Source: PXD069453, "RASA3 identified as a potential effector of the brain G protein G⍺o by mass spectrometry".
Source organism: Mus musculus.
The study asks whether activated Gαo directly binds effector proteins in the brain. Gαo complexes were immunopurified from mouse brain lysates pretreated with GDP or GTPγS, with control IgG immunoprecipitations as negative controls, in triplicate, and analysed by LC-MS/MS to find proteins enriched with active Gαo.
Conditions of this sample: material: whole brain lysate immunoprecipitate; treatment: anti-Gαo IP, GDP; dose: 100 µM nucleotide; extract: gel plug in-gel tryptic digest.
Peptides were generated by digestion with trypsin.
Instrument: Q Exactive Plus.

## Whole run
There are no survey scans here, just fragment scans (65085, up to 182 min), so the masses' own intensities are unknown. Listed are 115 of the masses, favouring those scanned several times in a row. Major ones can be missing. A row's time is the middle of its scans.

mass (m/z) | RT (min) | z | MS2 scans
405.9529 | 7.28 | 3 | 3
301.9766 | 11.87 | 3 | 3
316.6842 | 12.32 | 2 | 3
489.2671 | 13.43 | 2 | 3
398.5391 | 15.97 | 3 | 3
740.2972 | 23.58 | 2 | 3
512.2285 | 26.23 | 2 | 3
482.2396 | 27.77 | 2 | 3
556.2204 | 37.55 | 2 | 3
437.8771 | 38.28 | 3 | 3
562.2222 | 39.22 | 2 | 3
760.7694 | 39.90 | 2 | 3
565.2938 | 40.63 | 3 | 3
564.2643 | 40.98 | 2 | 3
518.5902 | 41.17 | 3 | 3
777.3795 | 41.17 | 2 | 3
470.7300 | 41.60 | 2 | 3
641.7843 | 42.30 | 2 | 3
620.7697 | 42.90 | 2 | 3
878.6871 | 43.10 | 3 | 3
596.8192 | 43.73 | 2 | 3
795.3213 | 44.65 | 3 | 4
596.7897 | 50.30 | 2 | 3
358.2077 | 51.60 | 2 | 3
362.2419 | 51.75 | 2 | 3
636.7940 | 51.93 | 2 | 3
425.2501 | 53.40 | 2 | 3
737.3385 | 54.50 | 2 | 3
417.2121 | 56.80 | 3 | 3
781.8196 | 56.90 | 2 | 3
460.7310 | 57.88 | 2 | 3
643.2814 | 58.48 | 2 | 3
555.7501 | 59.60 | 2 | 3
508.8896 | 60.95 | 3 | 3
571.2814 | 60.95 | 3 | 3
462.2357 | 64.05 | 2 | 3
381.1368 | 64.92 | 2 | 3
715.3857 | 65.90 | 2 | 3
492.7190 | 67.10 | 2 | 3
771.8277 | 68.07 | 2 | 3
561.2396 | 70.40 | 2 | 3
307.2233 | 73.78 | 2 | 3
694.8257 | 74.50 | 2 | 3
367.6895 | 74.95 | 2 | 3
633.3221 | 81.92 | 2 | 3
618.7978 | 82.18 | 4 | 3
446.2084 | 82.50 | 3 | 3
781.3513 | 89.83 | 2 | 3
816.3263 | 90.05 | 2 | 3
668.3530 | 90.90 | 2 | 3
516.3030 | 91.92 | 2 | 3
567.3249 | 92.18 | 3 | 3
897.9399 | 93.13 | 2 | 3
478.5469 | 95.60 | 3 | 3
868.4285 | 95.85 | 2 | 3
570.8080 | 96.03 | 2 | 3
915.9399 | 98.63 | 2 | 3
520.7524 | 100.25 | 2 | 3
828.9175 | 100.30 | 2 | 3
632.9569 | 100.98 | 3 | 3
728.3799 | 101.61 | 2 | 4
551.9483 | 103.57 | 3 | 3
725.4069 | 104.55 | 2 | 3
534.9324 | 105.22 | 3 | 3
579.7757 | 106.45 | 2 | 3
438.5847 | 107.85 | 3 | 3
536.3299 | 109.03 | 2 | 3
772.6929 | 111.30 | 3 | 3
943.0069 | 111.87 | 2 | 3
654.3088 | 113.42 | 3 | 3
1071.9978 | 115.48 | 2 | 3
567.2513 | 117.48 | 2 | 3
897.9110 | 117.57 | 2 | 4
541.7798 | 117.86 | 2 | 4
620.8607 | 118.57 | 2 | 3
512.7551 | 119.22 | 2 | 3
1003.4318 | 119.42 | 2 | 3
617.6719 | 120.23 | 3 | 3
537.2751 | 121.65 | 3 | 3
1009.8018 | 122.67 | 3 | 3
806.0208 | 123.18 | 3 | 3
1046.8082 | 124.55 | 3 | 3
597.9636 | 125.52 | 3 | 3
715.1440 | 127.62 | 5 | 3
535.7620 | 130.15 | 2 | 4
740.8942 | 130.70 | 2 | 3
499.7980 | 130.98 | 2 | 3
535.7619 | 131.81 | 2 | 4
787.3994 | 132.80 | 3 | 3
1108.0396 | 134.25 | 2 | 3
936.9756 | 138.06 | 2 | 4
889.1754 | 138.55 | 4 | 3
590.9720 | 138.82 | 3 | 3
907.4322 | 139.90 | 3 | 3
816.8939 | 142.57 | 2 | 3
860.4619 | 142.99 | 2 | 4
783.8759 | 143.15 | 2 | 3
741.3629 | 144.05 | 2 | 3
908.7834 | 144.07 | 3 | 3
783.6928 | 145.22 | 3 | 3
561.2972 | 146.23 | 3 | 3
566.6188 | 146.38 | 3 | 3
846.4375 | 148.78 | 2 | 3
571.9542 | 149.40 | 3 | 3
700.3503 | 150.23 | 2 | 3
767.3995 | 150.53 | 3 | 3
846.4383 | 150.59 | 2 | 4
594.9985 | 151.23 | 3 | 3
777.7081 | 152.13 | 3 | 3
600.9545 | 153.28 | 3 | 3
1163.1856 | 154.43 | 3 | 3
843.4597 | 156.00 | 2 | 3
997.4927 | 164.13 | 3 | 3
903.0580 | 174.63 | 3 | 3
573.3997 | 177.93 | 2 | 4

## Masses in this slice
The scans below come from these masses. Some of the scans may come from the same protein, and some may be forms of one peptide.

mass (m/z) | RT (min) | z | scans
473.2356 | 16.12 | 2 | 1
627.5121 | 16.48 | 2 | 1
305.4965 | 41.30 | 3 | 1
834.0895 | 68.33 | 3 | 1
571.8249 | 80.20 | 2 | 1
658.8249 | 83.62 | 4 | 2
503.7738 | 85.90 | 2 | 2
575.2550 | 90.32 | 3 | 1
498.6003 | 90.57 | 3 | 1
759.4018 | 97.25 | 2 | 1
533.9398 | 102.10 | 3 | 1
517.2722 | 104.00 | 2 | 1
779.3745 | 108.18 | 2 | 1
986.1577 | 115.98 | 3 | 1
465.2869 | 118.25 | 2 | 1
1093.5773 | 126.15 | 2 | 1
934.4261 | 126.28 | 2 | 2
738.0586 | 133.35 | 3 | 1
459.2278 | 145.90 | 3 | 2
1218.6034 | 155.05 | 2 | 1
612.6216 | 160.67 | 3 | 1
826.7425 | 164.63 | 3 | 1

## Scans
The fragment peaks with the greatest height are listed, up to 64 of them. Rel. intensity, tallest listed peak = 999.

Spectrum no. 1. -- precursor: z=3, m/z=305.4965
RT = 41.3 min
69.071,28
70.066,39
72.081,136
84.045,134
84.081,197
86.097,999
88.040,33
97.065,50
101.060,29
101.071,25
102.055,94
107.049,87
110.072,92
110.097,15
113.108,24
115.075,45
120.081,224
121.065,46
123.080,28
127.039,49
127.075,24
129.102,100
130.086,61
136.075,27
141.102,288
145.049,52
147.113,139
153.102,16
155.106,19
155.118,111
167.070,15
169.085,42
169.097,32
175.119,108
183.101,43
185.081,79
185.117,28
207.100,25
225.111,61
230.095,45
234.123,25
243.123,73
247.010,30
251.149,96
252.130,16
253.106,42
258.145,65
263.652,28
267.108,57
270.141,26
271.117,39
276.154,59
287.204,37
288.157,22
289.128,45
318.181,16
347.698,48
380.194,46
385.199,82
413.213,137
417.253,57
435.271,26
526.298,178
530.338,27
Proposed peptides: not identified

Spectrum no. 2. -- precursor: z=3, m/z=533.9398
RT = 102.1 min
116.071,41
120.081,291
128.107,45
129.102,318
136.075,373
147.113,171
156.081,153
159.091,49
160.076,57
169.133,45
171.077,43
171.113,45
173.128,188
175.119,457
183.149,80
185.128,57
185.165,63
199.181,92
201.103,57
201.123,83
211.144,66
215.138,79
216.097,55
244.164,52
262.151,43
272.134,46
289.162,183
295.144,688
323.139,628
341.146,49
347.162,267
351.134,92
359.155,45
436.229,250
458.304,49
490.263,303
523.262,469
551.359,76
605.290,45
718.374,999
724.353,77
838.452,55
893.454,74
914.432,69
Proposed peptides: no peptide assigned

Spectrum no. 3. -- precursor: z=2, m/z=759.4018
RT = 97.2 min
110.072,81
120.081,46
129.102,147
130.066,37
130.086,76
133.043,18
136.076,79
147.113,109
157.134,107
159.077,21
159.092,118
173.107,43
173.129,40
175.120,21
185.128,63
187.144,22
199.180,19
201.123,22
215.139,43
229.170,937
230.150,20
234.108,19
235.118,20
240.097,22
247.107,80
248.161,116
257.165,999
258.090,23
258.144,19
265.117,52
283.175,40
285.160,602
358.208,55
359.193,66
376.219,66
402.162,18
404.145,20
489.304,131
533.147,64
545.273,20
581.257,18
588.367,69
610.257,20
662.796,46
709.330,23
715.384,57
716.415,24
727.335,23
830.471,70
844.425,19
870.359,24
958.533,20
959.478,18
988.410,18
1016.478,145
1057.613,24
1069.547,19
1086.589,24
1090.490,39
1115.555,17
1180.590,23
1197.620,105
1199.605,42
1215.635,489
Proposed peptides: unidentified

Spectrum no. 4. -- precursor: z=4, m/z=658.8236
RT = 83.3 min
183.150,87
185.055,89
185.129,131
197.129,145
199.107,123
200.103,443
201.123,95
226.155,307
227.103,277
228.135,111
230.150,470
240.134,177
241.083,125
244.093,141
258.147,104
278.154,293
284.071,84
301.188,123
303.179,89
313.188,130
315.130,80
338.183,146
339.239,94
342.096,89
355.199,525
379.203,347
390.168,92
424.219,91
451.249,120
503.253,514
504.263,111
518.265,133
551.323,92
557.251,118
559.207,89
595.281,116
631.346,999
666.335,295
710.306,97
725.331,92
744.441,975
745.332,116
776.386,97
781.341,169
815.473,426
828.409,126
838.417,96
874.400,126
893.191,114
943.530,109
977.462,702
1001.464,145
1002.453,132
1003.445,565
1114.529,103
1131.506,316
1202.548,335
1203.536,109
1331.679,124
Proposed peptides:
#1 KPYQ(+0.98)LIAQDNEPEKPVADSETKM (95%)
Protein: Excitatory amino acid transporter 1 (Slc1a3, P56564)
Identified fragments:
278.15  y2 +KM
379.20  y3 +T
595.28  y5 +SE
710.31  y6 +D
781.34  y7 +A
977.46  y9 +PV
666.34  y12++ +PEK
1001.46  y18++
226.16  b2 +KP
518.27  b4 +YQ(+0.98)
631.35  b5 +L
744.44  b6 +I
815.47  b7 +A
943.53  b8 +Q
828.41  b14++
185.13  internal IA
197.13  internal PV
199.11  internal EP-CO
200.10  internal AQ
227.10  internal EP
230.15  internal TK
240.13  internal EK-H2O
244.09  internal QD
258.15  internal EK
313.19  internal IAQ
315.13  internal AQD
355.20  internal PEK
390.17  internal PYQ(+0.98)
503.25  internal PYQ(+0.98)L
551.32  internal PEKPV

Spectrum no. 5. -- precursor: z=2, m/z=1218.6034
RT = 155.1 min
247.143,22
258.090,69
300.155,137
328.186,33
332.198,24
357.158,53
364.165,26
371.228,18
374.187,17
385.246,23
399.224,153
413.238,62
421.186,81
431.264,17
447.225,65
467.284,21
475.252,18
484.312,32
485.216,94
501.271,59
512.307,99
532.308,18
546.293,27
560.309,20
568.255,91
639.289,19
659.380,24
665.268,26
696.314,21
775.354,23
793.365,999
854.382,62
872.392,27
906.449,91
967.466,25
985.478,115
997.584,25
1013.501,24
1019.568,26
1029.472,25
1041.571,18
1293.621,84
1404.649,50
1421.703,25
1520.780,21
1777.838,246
Proposed peptides:
#1 VLDALFPC(+57.02)VQGGTTAIPGAFGC(+57.02)GK (99%)
Protein: V-type proton ATPase catalytic subunit A (Atp6v1a, P50516)
Identified fragments:
364.17  y3 +C(+57.02)GK
421.19  y4 +G
568.26  y5 +F
639.29  y6 +A
696.31  y7 +G
793.37  y8 +P
906.45  y9 +I
1293.62  y14
1777.84  y18
328.19  b3 +VLD
399.22  b4 +A
512.31  b5 +L
659.38  b6 +F
1404.65  y15-NH3
371.23  a4
484.31  a5
258.09  internal PC(+57.02)
300.16  internal LDA
332.20  internal ALF
357.16  internal PC(+57.02)V
413.24  internal LDAL
447.23  internal DALF
485.22  internal PC(+57.02)VQ

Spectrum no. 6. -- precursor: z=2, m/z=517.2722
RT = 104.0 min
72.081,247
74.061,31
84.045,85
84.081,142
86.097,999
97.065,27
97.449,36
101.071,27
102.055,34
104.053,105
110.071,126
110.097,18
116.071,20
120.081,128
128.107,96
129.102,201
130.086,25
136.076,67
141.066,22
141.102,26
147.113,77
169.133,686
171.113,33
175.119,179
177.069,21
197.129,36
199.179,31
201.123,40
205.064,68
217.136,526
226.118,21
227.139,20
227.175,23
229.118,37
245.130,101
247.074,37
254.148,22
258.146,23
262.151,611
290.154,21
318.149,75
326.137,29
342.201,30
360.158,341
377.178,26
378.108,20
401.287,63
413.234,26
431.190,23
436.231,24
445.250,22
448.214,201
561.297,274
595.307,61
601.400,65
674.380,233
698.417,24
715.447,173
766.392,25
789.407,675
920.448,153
Proposed peptides:
#1 LMDLLADSR (99%)
Protein: General vesicular transport factor p115 (Uso1, Q9Z1Z0)
Identified fragments:
175.12  y1 +R
262.15  y2 +S
377.18  y3 +D
448.21  y4 +A
561.30  y5 +L
674.38  y6 +L
789.41  y7 +D
920.45  y8 +M
245.13  b2 +LM
360.16  b3 +D
431.19  y4-NH3
217.14  a2
199.18  internal LL-CO
201.12  internal DL-CO
227.18  internal LL
229.12  internal DL
247.07  internal MD
342.20  internal DLL
86.10  imm(L/I)
104.05  imm(M)

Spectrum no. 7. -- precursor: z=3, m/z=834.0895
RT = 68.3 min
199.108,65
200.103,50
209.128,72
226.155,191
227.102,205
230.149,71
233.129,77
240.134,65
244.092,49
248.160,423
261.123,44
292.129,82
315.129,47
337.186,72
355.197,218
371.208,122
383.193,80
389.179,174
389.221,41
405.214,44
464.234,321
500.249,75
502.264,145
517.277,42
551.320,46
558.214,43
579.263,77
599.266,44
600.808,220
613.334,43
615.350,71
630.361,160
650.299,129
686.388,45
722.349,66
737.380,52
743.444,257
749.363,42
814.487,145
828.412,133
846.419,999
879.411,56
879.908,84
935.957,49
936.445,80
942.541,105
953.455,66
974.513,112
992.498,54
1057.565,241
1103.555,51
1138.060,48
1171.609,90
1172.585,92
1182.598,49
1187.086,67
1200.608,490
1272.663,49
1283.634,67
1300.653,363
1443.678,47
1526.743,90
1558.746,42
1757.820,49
Proposed peptides:
#1 KPYQLIAQDNEPEKPVADSETK (99%)
Protein: Excitatory amino acid transporter 1 (Slc1a3, P56564)
Identified fragments:
248.16  y2 +TK
464.23  y4 +SE
579.26  y5 +D
650.30  y6 +A
749.36  y7 +V
846.42  y8 +P
974.51  y9 +K
1103.56  y10 +E
1200.61  y11 +P
600.81  y11++
722.35  y13++ +NE
1757.82  y16 +AQD
879.41  y16++
935.96  y17++ +I
992.50  y18++ +L
1138.06  y20++ +YQ
226.16  b2 +KP
389.22  b3 +Y
517.28  b4 +Q
630.36  b5 +L
743.44  b6 +I
814.49  b7 +A
942.54  b8 +Q
1057.57  b9 +D
1171.61  b10 +N
1300.65  b11 +E
1526.74  b13 +PE
230.15  y2-H2O
1182.60  y11-H2O
209.13  b2-NH3
371.21  b3-H2O
500.25  b4-NH3
613.33  b5-NH3
1283.63  b11-NH3
1272.66  a11
828.41  prec-NH3+++
199.11  internal EP-CO
200.10  internal AQ
227.10  internal EP
233.13  internal PY-CO
244.09  internal QD
261.12  internal PY
292.13  internal YQ
315.13  internal AQD
337.19  internal PEK-H2O
355.20  internal PEK
383.19  internal PVAD
389.18  internal PYQ
405.21  internal YQL
502.26  internal PYQL
551.32  internal PEKPV
599.27  internal PVADSE
615.35  internal PYQLI
686.39  internal PYQLIA
879.91  y16++ iso1

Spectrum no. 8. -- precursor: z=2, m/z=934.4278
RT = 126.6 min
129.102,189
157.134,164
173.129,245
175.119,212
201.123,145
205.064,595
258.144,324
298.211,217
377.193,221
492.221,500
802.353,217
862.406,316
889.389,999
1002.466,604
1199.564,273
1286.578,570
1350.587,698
Proposed peptides:
#1 TVGM(+15.99)LSNM(+15.99)ISFYDMAR (90%)
Protein: V-type proton ATPase catalytic subunit A (Atp6v1a, P50516)
Identified fragments:
175.12  y1 +R
377.19  y3 +MA
492.22  y4 +D
802.35  y6 +FY
889.39  y7 +S
1002.47  y8 +I
1350.59  y11 +SNM(+15.99)
201.12  b2 +TV
258.14  b3 +G
1286.58  y11-CH4SO
173.13  a2
205.06  internal GM(+15.99)

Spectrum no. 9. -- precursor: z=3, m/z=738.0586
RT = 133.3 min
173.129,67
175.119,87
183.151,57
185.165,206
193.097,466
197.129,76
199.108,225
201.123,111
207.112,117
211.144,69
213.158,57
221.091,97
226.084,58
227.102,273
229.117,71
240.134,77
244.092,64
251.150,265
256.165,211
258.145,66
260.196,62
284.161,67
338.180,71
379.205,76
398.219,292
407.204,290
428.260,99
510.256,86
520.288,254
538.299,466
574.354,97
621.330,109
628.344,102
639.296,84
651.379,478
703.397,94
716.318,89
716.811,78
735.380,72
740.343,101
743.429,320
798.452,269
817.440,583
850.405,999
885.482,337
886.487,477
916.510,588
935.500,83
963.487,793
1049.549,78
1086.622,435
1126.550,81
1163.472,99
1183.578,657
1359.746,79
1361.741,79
Proposed peptides:
#1 (+26.02)-VGSHITGGDIYGIVNENSLIK (50%)
Protein: V-type proton ATPase catalytic subunit A (Atp6v1a, P50516), if the peptide is right
Identified fragments:
260.20  y2 +IK
574.35  y5 +NSL
703.40  y6 +E
817.44  y7 +N
916.51  y8 +V
1086.62  y10 +GI
407.20  b4
520.29  b5 +I
621.33  b6 +T
735.38  b8 +GG
850.41  b9 +D
963.49  b10 +I
1126.55  b11 +Y
1183.58  b12 +G
935.50  a10
173.13  internal SL-CO
185.17  internal IV-CO
193.10  internal YG-CO
201.12  internal SL
213.16  internal IV
221.09  internal YG
226.08  internal NE-H2O
229.12  internal DI
244.09  internal NE
251.15  internal HI
338.18  internal SHI

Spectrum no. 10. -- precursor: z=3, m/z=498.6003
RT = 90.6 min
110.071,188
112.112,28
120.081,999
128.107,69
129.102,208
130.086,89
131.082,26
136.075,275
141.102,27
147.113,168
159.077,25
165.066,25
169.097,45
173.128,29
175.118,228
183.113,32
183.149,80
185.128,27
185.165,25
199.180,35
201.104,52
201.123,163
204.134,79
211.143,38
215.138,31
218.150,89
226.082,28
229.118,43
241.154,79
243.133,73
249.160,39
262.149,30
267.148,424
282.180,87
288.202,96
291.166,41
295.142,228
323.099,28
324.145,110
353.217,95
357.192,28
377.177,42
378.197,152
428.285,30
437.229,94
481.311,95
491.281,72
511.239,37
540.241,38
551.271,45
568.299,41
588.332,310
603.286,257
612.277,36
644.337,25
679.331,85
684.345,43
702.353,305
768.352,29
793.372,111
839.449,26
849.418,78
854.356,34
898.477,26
Proposed peptides:
#1 HWLNQNLPISSGK (99%)
Protein: 3-mercaptopyruvate sulfurtransferase (Mpst, Q99J99)
Identified fragments:
147.11  y1 +K
204.13  y2 +G
291.17  y3 +S
378.20  y4 +S
491.28  y5 +I
588.33  y6 +P
324.15  b2 +HW
437.23  b3 +L
551.27  b4 +N
679.33  b5 +Q
793.37  b6 +N
129.10  y1-H2O
130.09  y1-NH3
110.07  imm(H)

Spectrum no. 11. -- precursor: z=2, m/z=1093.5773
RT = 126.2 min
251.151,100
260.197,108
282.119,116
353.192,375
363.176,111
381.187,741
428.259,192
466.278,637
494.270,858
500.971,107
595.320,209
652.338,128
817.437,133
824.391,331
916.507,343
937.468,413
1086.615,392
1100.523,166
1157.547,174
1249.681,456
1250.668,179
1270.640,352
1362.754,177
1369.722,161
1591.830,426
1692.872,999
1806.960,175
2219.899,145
Proposed peptides:
#1 VGSHITGGDIYGIVNENSLIK (99%)
Protein: V-type proton ATPase catalytic subunit A (Atp6v1a, P50516)
Identified fragments:
260.20  y2 +IK
817.44  y7
916.51  y8 +V
1086.62  y10 +GI
1249.68  y11 +Y
1362.75  y12 +I
1591.83  y15 +GGD
1692.87  y16 +T
381.19  b4
494.27  b5 +I
595.32  b6 +T
652.34  b7 +G
824.39  b9 +GD
937.47  b10 +I
1100.52  b11 +Y
1157.55  b12 +G
1270.64  b13 +I
1369.72  b14 +V
363.18  b4-H2O
353.19  a4
466.28  a5
251.15  internal HI
282.12  internal GSH

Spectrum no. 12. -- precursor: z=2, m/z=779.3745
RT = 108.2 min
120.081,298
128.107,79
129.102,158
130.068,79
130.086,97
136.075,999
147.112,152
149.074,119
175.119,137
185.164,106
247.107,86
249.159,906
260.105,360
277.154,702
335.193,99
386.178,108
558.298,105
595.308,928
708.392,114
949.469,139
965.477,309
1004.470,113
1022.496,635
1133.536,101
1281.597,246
Proposed peptides:
#1 YLMQGPC(+57.02)LPYTSK (99%)
Protein: Dymeclin (Dym, Q8CHY3)
Identified fragments:
147.11  y1 +K
335.19  y3 +TS
595.31  y5 +PY
708.39  y6 +L
965.48  y8 +PC(+57.02)
1022.50  y9 +G
1281.60  y11 +MQ
277.15  b2 +YL
129.10  y1-H2O
130.09  y1-NH3
1133.54  y10-NH3
249.16  a2
260.11  internal MQ
136.08  imm(Y)

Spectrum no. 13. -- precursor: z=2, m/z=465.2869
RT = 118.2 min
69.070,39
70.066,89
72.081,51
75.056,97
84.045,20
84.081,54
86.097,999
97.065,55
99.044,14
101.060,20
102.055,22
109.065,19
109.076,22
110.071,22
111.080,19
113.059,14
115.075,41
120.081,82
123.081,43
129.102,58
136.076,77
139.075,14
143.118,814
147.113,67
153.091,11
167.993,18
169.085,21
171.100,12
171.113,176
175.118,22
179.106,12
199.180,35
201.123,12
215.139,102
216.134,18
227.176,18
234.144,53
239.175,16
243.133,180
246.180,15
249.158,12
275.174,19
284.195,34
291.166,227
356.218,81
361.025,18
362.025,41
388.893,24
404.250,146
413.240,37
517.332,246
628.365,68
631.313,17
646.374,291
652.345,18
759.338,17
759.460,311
Proposed peptides:
#1 GIIELLGSK (99%)
Protein: Ubiquitin carboxyl-terminal hydrolase 24 (Usp24, B1AY13)
Identified fragments:
147.11  y1 +K
234.14  y2 +S
291.17  y3 +G
404.25  y4 +L
517.33  y5 +L
646.37  y6 +E
759.46  y7 +I
171.11  b2 +GI
284.20  b3 +I
413.24  b4 +E
129.10  y1-H2O
216.13  y2-H2O
628.37  y6-H2O
143.12  a2
199.18  internal II-CO
215.14  internal IE-CO
227.18  internal II
243.13  internal IE
356.22  internal IIE
84.05  imm(E-H2O)
84.08  imm(K-NH3)
86.10  imm(L/I)
102.06  imm(E)

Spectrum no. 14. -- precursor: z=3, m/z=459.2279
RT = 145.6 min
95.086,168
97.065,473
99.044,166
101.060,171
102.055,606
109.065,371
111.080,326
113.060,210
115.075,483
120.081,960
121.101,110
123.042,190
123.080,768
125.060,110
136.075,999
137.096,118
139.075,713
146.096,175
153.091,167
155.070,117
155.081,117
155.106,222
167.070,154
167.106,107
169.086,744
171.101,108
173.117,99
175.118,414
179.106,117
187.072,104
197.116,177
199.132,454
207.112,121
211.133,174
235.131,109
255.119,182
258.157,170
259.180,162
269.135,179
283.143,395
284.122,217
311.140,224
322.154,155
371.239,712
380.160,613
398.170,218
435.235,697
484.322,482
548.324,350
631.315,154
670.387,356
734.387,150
Proposed peptides:
#1 YFSFPGELLM(+15.99)R (99%)
Protein: Excitatory amino acid transporter 1 (Slc1a3, P56564) (or a close relative)
Identified fragments:
175.12  y1 +R
322.15  y2 +M(+15.99)
435.24  y3 +L
548.32  y4 +L
734.39  y6 +GE
311.14  b2 +YF
398.17  b3 +S
258.16  y2-CH4SO
371.24  y3-CH4SO
484.32  y4-CH4SO
670.39  y6-CH4SO
380.16  b3-H2O
283.14  a2
284.12  internal PGE
102.06  imm(E)
120.08  imm(F)
136.08  imm(Y)

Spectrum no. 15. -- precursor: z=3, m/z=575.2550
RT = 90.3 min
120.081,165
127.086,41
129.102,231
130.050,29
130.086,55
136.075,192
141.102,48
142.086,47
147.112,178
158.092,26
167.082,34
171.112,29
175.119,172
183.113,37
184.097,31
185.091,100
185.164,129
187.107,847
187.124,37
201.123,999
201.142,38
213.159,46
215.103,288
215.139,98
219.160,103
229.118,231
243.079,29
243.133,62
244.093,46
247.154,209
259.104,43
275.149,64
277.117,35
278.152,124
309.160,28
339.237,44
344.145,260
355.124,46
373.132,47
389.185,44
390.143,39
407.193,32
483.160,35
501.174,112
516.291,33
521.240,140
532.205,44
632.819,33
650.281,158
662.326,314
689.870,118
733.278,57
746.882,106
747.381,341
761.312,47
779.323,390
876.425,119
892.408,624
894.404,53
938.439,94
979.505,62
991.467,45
Proposed peptides:
#1 DVEMGNSVIEENEMK (99%)
Protein: Excitatory amino acid transporter 1 (Slc1a3, P56564)
Identified fragments:
147.11  y1 +K
278.15  y2 +M
407.19  y3 +E
521.24  y4 +N
650.28  y5 +E
779.32  y6 +E
892.41  y7 +I
991.47  y8 +V
215.10  b2 +DV
344.15  b3 +E
532.21  b5 +MG
733.28  b7 +NS
129.10  y1-H2O
130.09  y1-NH3
389.19  y3-H2O
761.31  y6-H2O
187.11  a2
185.16  internal VI-CO
201.12  internal VE-CO
213.16  internal VI
215.14  internal IE-CO
229.12  internal VE
243.13  internal IE
244.09  internal EN
259.10  internal GNS
355.12  internal EEN-H2O
373.13  internal EEN
390.14  internal MGNS

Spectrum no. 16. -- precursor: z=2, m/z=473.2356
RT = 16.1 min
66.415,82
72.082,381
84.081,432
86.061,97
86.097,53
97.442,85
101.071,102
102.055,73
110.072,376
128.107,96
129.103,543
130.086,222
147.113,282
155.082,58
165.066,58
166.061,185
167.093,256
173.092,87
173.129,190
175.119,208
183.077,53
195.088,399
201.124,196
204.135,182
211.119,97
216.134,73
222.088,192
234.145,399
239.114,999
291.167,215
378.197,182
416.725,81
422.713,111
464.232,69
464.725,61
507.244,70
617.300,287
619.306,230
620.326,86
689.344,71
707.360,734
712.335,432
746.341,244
Proposed peptides:
#1 THSIESSGK (99%)
Protein: Dual specificity mitogen-activated protein kinase kinase 4 (Map2k4, P47809)
Identified fragments:
147.11  y1 +K
204.14  y2 +G
291.17  y3 +S
378.20  y4 +S
507.24  y5 +E
620.33  y6 +I
707.36  y7 +S
422.71  y8++ +H
239.11  b2 +TH
129.10  y1-H2O
130.09  y1-NH3
689.34  y7-H2O
211.12  a2
464.23  prec-H2O++
464.73  prec-NH3++
173.13  internal SI-CO
201.12  internal SI
84.08  imm(K-NH3)
86.10  imm(L/I)
102.06  imm(E)
110.07  imm(H)

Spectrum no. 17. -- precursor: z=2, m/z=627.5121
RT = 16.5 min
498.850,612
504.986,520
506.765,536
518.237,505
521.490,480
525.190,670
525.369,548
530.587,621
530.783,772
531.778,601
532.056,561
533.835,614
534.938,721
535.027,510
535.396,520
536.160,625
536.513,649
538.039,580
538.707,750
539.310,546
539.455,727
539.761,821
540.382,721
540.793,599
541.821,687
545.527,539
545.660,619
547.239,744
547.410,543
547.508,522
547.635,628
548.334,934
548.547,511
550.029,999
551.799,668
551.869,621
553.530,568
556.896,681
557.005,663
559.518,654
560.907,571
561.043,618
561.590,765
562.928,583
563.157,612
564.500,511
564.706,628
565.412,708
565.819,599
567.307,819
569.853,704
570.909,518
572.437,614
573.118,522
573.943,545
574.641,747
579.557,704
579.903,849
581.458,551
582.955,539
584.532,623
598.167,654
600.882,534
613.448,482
Proposed peptides: no confident match

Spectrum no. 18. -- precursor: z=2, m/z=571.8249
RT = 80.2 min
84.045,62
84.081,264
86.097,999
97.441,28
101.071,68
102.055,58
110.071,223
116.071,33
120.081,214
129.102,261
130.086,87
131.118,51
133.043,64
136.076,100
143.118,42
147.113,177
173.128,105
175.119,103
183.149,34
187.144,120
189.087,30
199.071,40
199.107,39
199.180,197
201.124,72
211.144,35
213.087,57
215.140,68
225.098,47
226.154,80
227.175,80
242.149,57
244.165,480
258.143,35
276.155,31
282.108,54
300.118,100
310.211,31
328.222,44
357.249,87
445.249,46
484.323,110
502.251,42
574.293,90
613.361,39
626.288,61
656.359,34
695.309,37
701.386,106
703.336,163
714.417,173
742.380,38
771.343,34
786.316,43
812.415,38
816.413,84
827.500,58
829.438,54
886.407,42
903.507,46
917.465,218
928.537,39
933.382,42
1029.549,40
Proposed peptides:
#1 LSLQESQLPK (99%)
Protein: Pleckstrin homology domain-containing family A member 1 (Plekha1, Q8BUL6)
Identified fragments:
147.11  y1 +K
244.17  y2 +P
357.25  y3 +L
701.39  y6 +ESQ
829.44  y7 +Q
1029.55  y9 +SL
201.12  b2 +LS
129.10  y1-H2O
130.09  y1-NH3
226.15  y2-H2O
812.42  y7-NH3
173.13  a2
84.05  imm(E-H2O)
84.08  imm(K-NH3)
86.10  imm(L/I)
101.07  imm(Q)
102.06  imm(E)

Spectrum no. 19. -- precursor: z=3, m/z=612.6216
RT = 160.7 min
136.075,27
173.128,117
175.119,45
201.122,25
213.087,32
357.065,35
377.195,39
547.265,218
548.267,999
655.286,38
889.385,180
Against scan 8, the neutral mass is about 32.00 Da lighter. Recurring here: that scan's b2, y1, y3 and y7.
Proposed peptides:
#1 TVGMLSNMISFYDMAR (90%)
Protein: V-type proton ATPase catalytic subunit A (Atp6v1a, P50516)
Identified fragments:
175.12  y1 +R
377.20  y3 +MA
655.29  y5 +YD
889.39  y7 +SF
201.12  b2 +TV
173.13  a2
136.08  imm(Y)

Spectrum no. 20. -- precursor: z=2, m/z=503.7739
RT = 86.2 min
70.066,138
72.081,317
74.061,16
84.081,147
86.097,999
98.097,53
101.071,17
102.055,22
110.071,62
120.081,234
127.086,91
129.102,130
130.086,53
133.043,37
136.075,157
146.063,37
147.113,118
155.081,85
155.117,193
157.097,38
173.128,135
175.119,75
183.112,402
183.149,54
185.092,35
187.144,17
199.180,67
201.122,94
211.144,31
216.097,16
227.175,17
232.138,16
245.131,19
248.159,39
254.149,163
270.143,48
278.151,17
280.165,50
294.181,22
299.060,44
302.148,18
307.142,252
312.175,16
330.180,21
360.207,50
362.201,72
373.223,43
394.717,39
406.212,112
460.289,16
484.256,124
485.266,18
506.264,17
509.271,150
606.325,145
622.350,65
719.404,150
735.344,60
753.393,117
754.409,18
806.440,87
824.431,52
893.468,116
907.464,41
Proposed peptides:
#1 (+26.02)-VGAFTVVC(+57.02)K (65%)
Protein: Aspartate aminotransferase, mitochondrial (Got2, P05202), if the peptide is right
Identified fragments:
147.11  y1 +K
307.14  y2 +C(+57.02)
406.21  y3 +V
606.33  y5 +TV
753.39  y6 +F
824.43  y7 +A
183.11  b2 +(+26.02)-VG
254.15  b3 +A
129.10  y1-H2O
130.09  y1-NH3
484.26  b5-H2O
98.10  a1
155.12  a2
72.08  imm(V)
74.06  imm(T)
84.08  imm(K-NH3)
120.08  imm(F)
133.04  imm(C(cam))

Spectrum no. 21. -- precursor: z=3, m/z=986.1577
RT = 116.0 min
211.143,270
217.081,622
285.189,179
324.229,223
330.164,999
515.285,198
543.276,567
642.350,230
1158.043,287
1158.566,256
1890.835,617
Proposed peptides:
#1 TDIVGGVPIITPTQKEEVNEC(+57.02)GESLDR (60%)
Protein: Pleckstrin homology domain-containing family A member 1 (Plekha1, Q8BUL6), if the peptide is right
Identified fragments:
1890.84  y16
1158.04  y20++
217.08  b2 +TD
330.16  b3 +I
543.28  b6 +VGG
642.35  b7 +V
211.14  internal PI
324.23  internal PII

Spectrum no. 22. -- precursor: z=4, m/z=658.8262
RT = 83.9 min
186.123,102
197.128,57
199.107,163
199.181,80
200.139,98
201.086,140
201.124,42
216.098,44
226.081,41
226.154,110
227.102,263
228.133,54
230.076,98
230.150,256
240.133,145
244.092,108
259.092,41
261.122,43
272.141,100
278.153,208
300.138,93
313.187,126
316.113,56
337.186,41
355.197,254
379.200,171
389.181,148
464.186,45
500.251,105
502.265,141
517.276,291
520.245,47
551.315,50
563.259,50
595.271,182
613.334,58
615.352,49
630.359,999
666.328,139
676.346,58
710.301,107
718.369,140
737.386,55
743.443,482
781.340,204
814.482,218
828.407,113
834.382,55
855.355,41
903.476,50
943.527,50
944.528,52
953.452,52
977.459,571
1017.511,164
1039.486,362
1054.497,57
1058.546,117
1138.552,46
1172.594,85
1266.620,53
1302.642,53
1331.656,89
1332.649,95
Same precursor as scan 4. A modification may sit on another residue here, which would move the fragments between the two sites. Shared peaks include that scan's b8, y2, y3, y5, y6, y7, y9 and y12++.
Proposed peptides:
#1 KPYQLIAQ(+0.98)DNEPEKPVADSETKM (95%)
Protein: Excitatory amino acid transporter 1 (Slc1a3, P56564)
Identified fragments:
278.15  y2 +KM
379.20  y3 +T
595.27  y5 +SE
710.30  y6 +D
781.34  y7 +A
977.46  y9 +PV
1331.66  y12 +PEK
666.33  y12++
226.15  b2 +KP
517.28  b4 +YQ
630.36  b5 +L
743.44  b6 +I
814.48  b7 +A
943.53  b8 +Q(+0.98)
1058.55  b9 +D
1172.59  b10 +N
500.25  b4-NH3
613.33  b5-NH3
197.13  internal PV
199.11  internal EP-CO
201.09  internal AQ(+0.98)
216.10  internal NE-CO
226.08  internal NE-H2O
227.10  internal EP
230.08  internal DN
230.15  internal TK
244.09  internal NE
261.12  internal PY
316.11  internal AQ(+0.98)D
337.19  internal PEK-H2O
355.20  internal PEK
389.18  internal PYQ
502.27  internal PYQL
551.32  internal PEKPV
615.35  internal PYQLI
944.53  b8 iso1
1332.65  y12 iso1

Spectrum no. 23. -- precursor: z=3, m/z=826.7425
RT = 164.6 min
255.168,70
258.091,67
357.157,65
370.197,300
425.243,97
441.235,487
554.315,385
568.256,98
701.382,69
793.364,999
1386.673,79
Proposed peptides:
#1 (+42.01)-VLDALFPC(+57.02)VQGGTTAIPGAFGC(+57.02)GK (40%)
Protein: V-type proton ATPase catalytic subunit A (Atp6v1a, P50516), if the peptide is right
Identified fragments:
568.26  y5
793.36  y8 +PGA
255.17  b2 +(+42.01)-VL
370.20  b3 +D
441.24  b4 +A
554.32  b5 +L
701.38  b6 +F
258.09  internal PC(+57.02)
357.16  internal PC(+57.02)V

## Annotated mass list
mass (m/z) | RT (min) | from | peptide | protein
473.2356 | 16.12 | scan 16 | THSIESSGK | Map2k4
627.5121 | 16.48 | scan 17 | no label | -
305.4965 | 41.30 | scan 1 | no label | -
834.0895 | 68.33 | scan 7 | KPYQLIAQDNEPEKPVADSETK | Slc1a3
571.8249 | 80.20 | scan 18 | LSLQESQLPK | Plekha1
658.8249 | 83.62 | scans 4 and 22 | KPYQ(+0.98)LIAQDNEPEKPVADSETKM | Slc1a3
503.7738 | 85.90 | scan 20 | (+26.02)-VGAFTVVC(+57.02)K (uncertain) | Got2, if the peptide is right
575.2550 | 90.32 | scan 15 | DVEMGNSVIEENEMK | Slc1a3
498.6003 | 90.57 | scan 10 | HWLNQNLPISSGK | Mpst
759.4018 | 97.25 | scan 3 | no label | -
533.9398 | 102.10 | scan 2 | no label | -
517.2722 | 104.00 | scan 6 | LMDLLADSR | Uso1
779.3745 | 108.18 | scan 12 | YLMQGPC(+57.02)LPYTSK | Dym
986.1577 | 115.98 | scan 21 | TDIVGGVPIITPTQKEEVNEC(+57.02)GESLDR (uncertain) | Plekha1, if the peptide is right
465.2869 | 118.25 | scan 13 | GIIELLGSK | Usp24
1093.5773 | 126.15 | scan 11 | VGSHITGGDIYGIVNENSLIK | Atp6v1a
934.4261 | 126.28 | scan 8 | TVGM(+15.99)LSNM(+15.99)ISFYDMAR | Atp6v1a
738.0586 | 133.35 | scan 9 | (+26.02)-VGSHITGGDIYGIVNENSLIK (uncertain) | Atp6v1a, if the peptide is right
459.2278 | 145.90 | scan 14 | YFSFPGELLM(+15.99)R | Slc1a3 (or a close relative)
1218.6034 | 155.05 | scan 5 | VLDALFPC(+57.02)VQGGTTAIPGAFGC(+57.02)GK | Atp6v1a
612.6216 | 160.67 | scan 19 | TVGMLSNMISFYDMAR | Atp6v1a
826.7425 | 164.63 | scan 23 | (+42.01)-VLDALFPC(+57.02)VQGGTTAIPGAFGC(+57.02)GK (only a guess) | Atp6v1a, if the peptide is right

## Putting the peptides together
- Scans 4, 7, 14, 15 and 22: 4 peptides of Excitatory amino acid transporter 1 (Slc1a3, P56564). These scans cover residues 80-90 and 506-543 of its 543 residues. 1 of the peptides could also come from a close relative.
- Scans 5, 8, 11 and 19: 3 peptides of V-type proton ATPase catalytic subunit A (Atp6v1a, P50516). These scans cover residues 143-163, 233-256 and 537-552 of its 617 residues. Scans 9 and 23 may belong here too.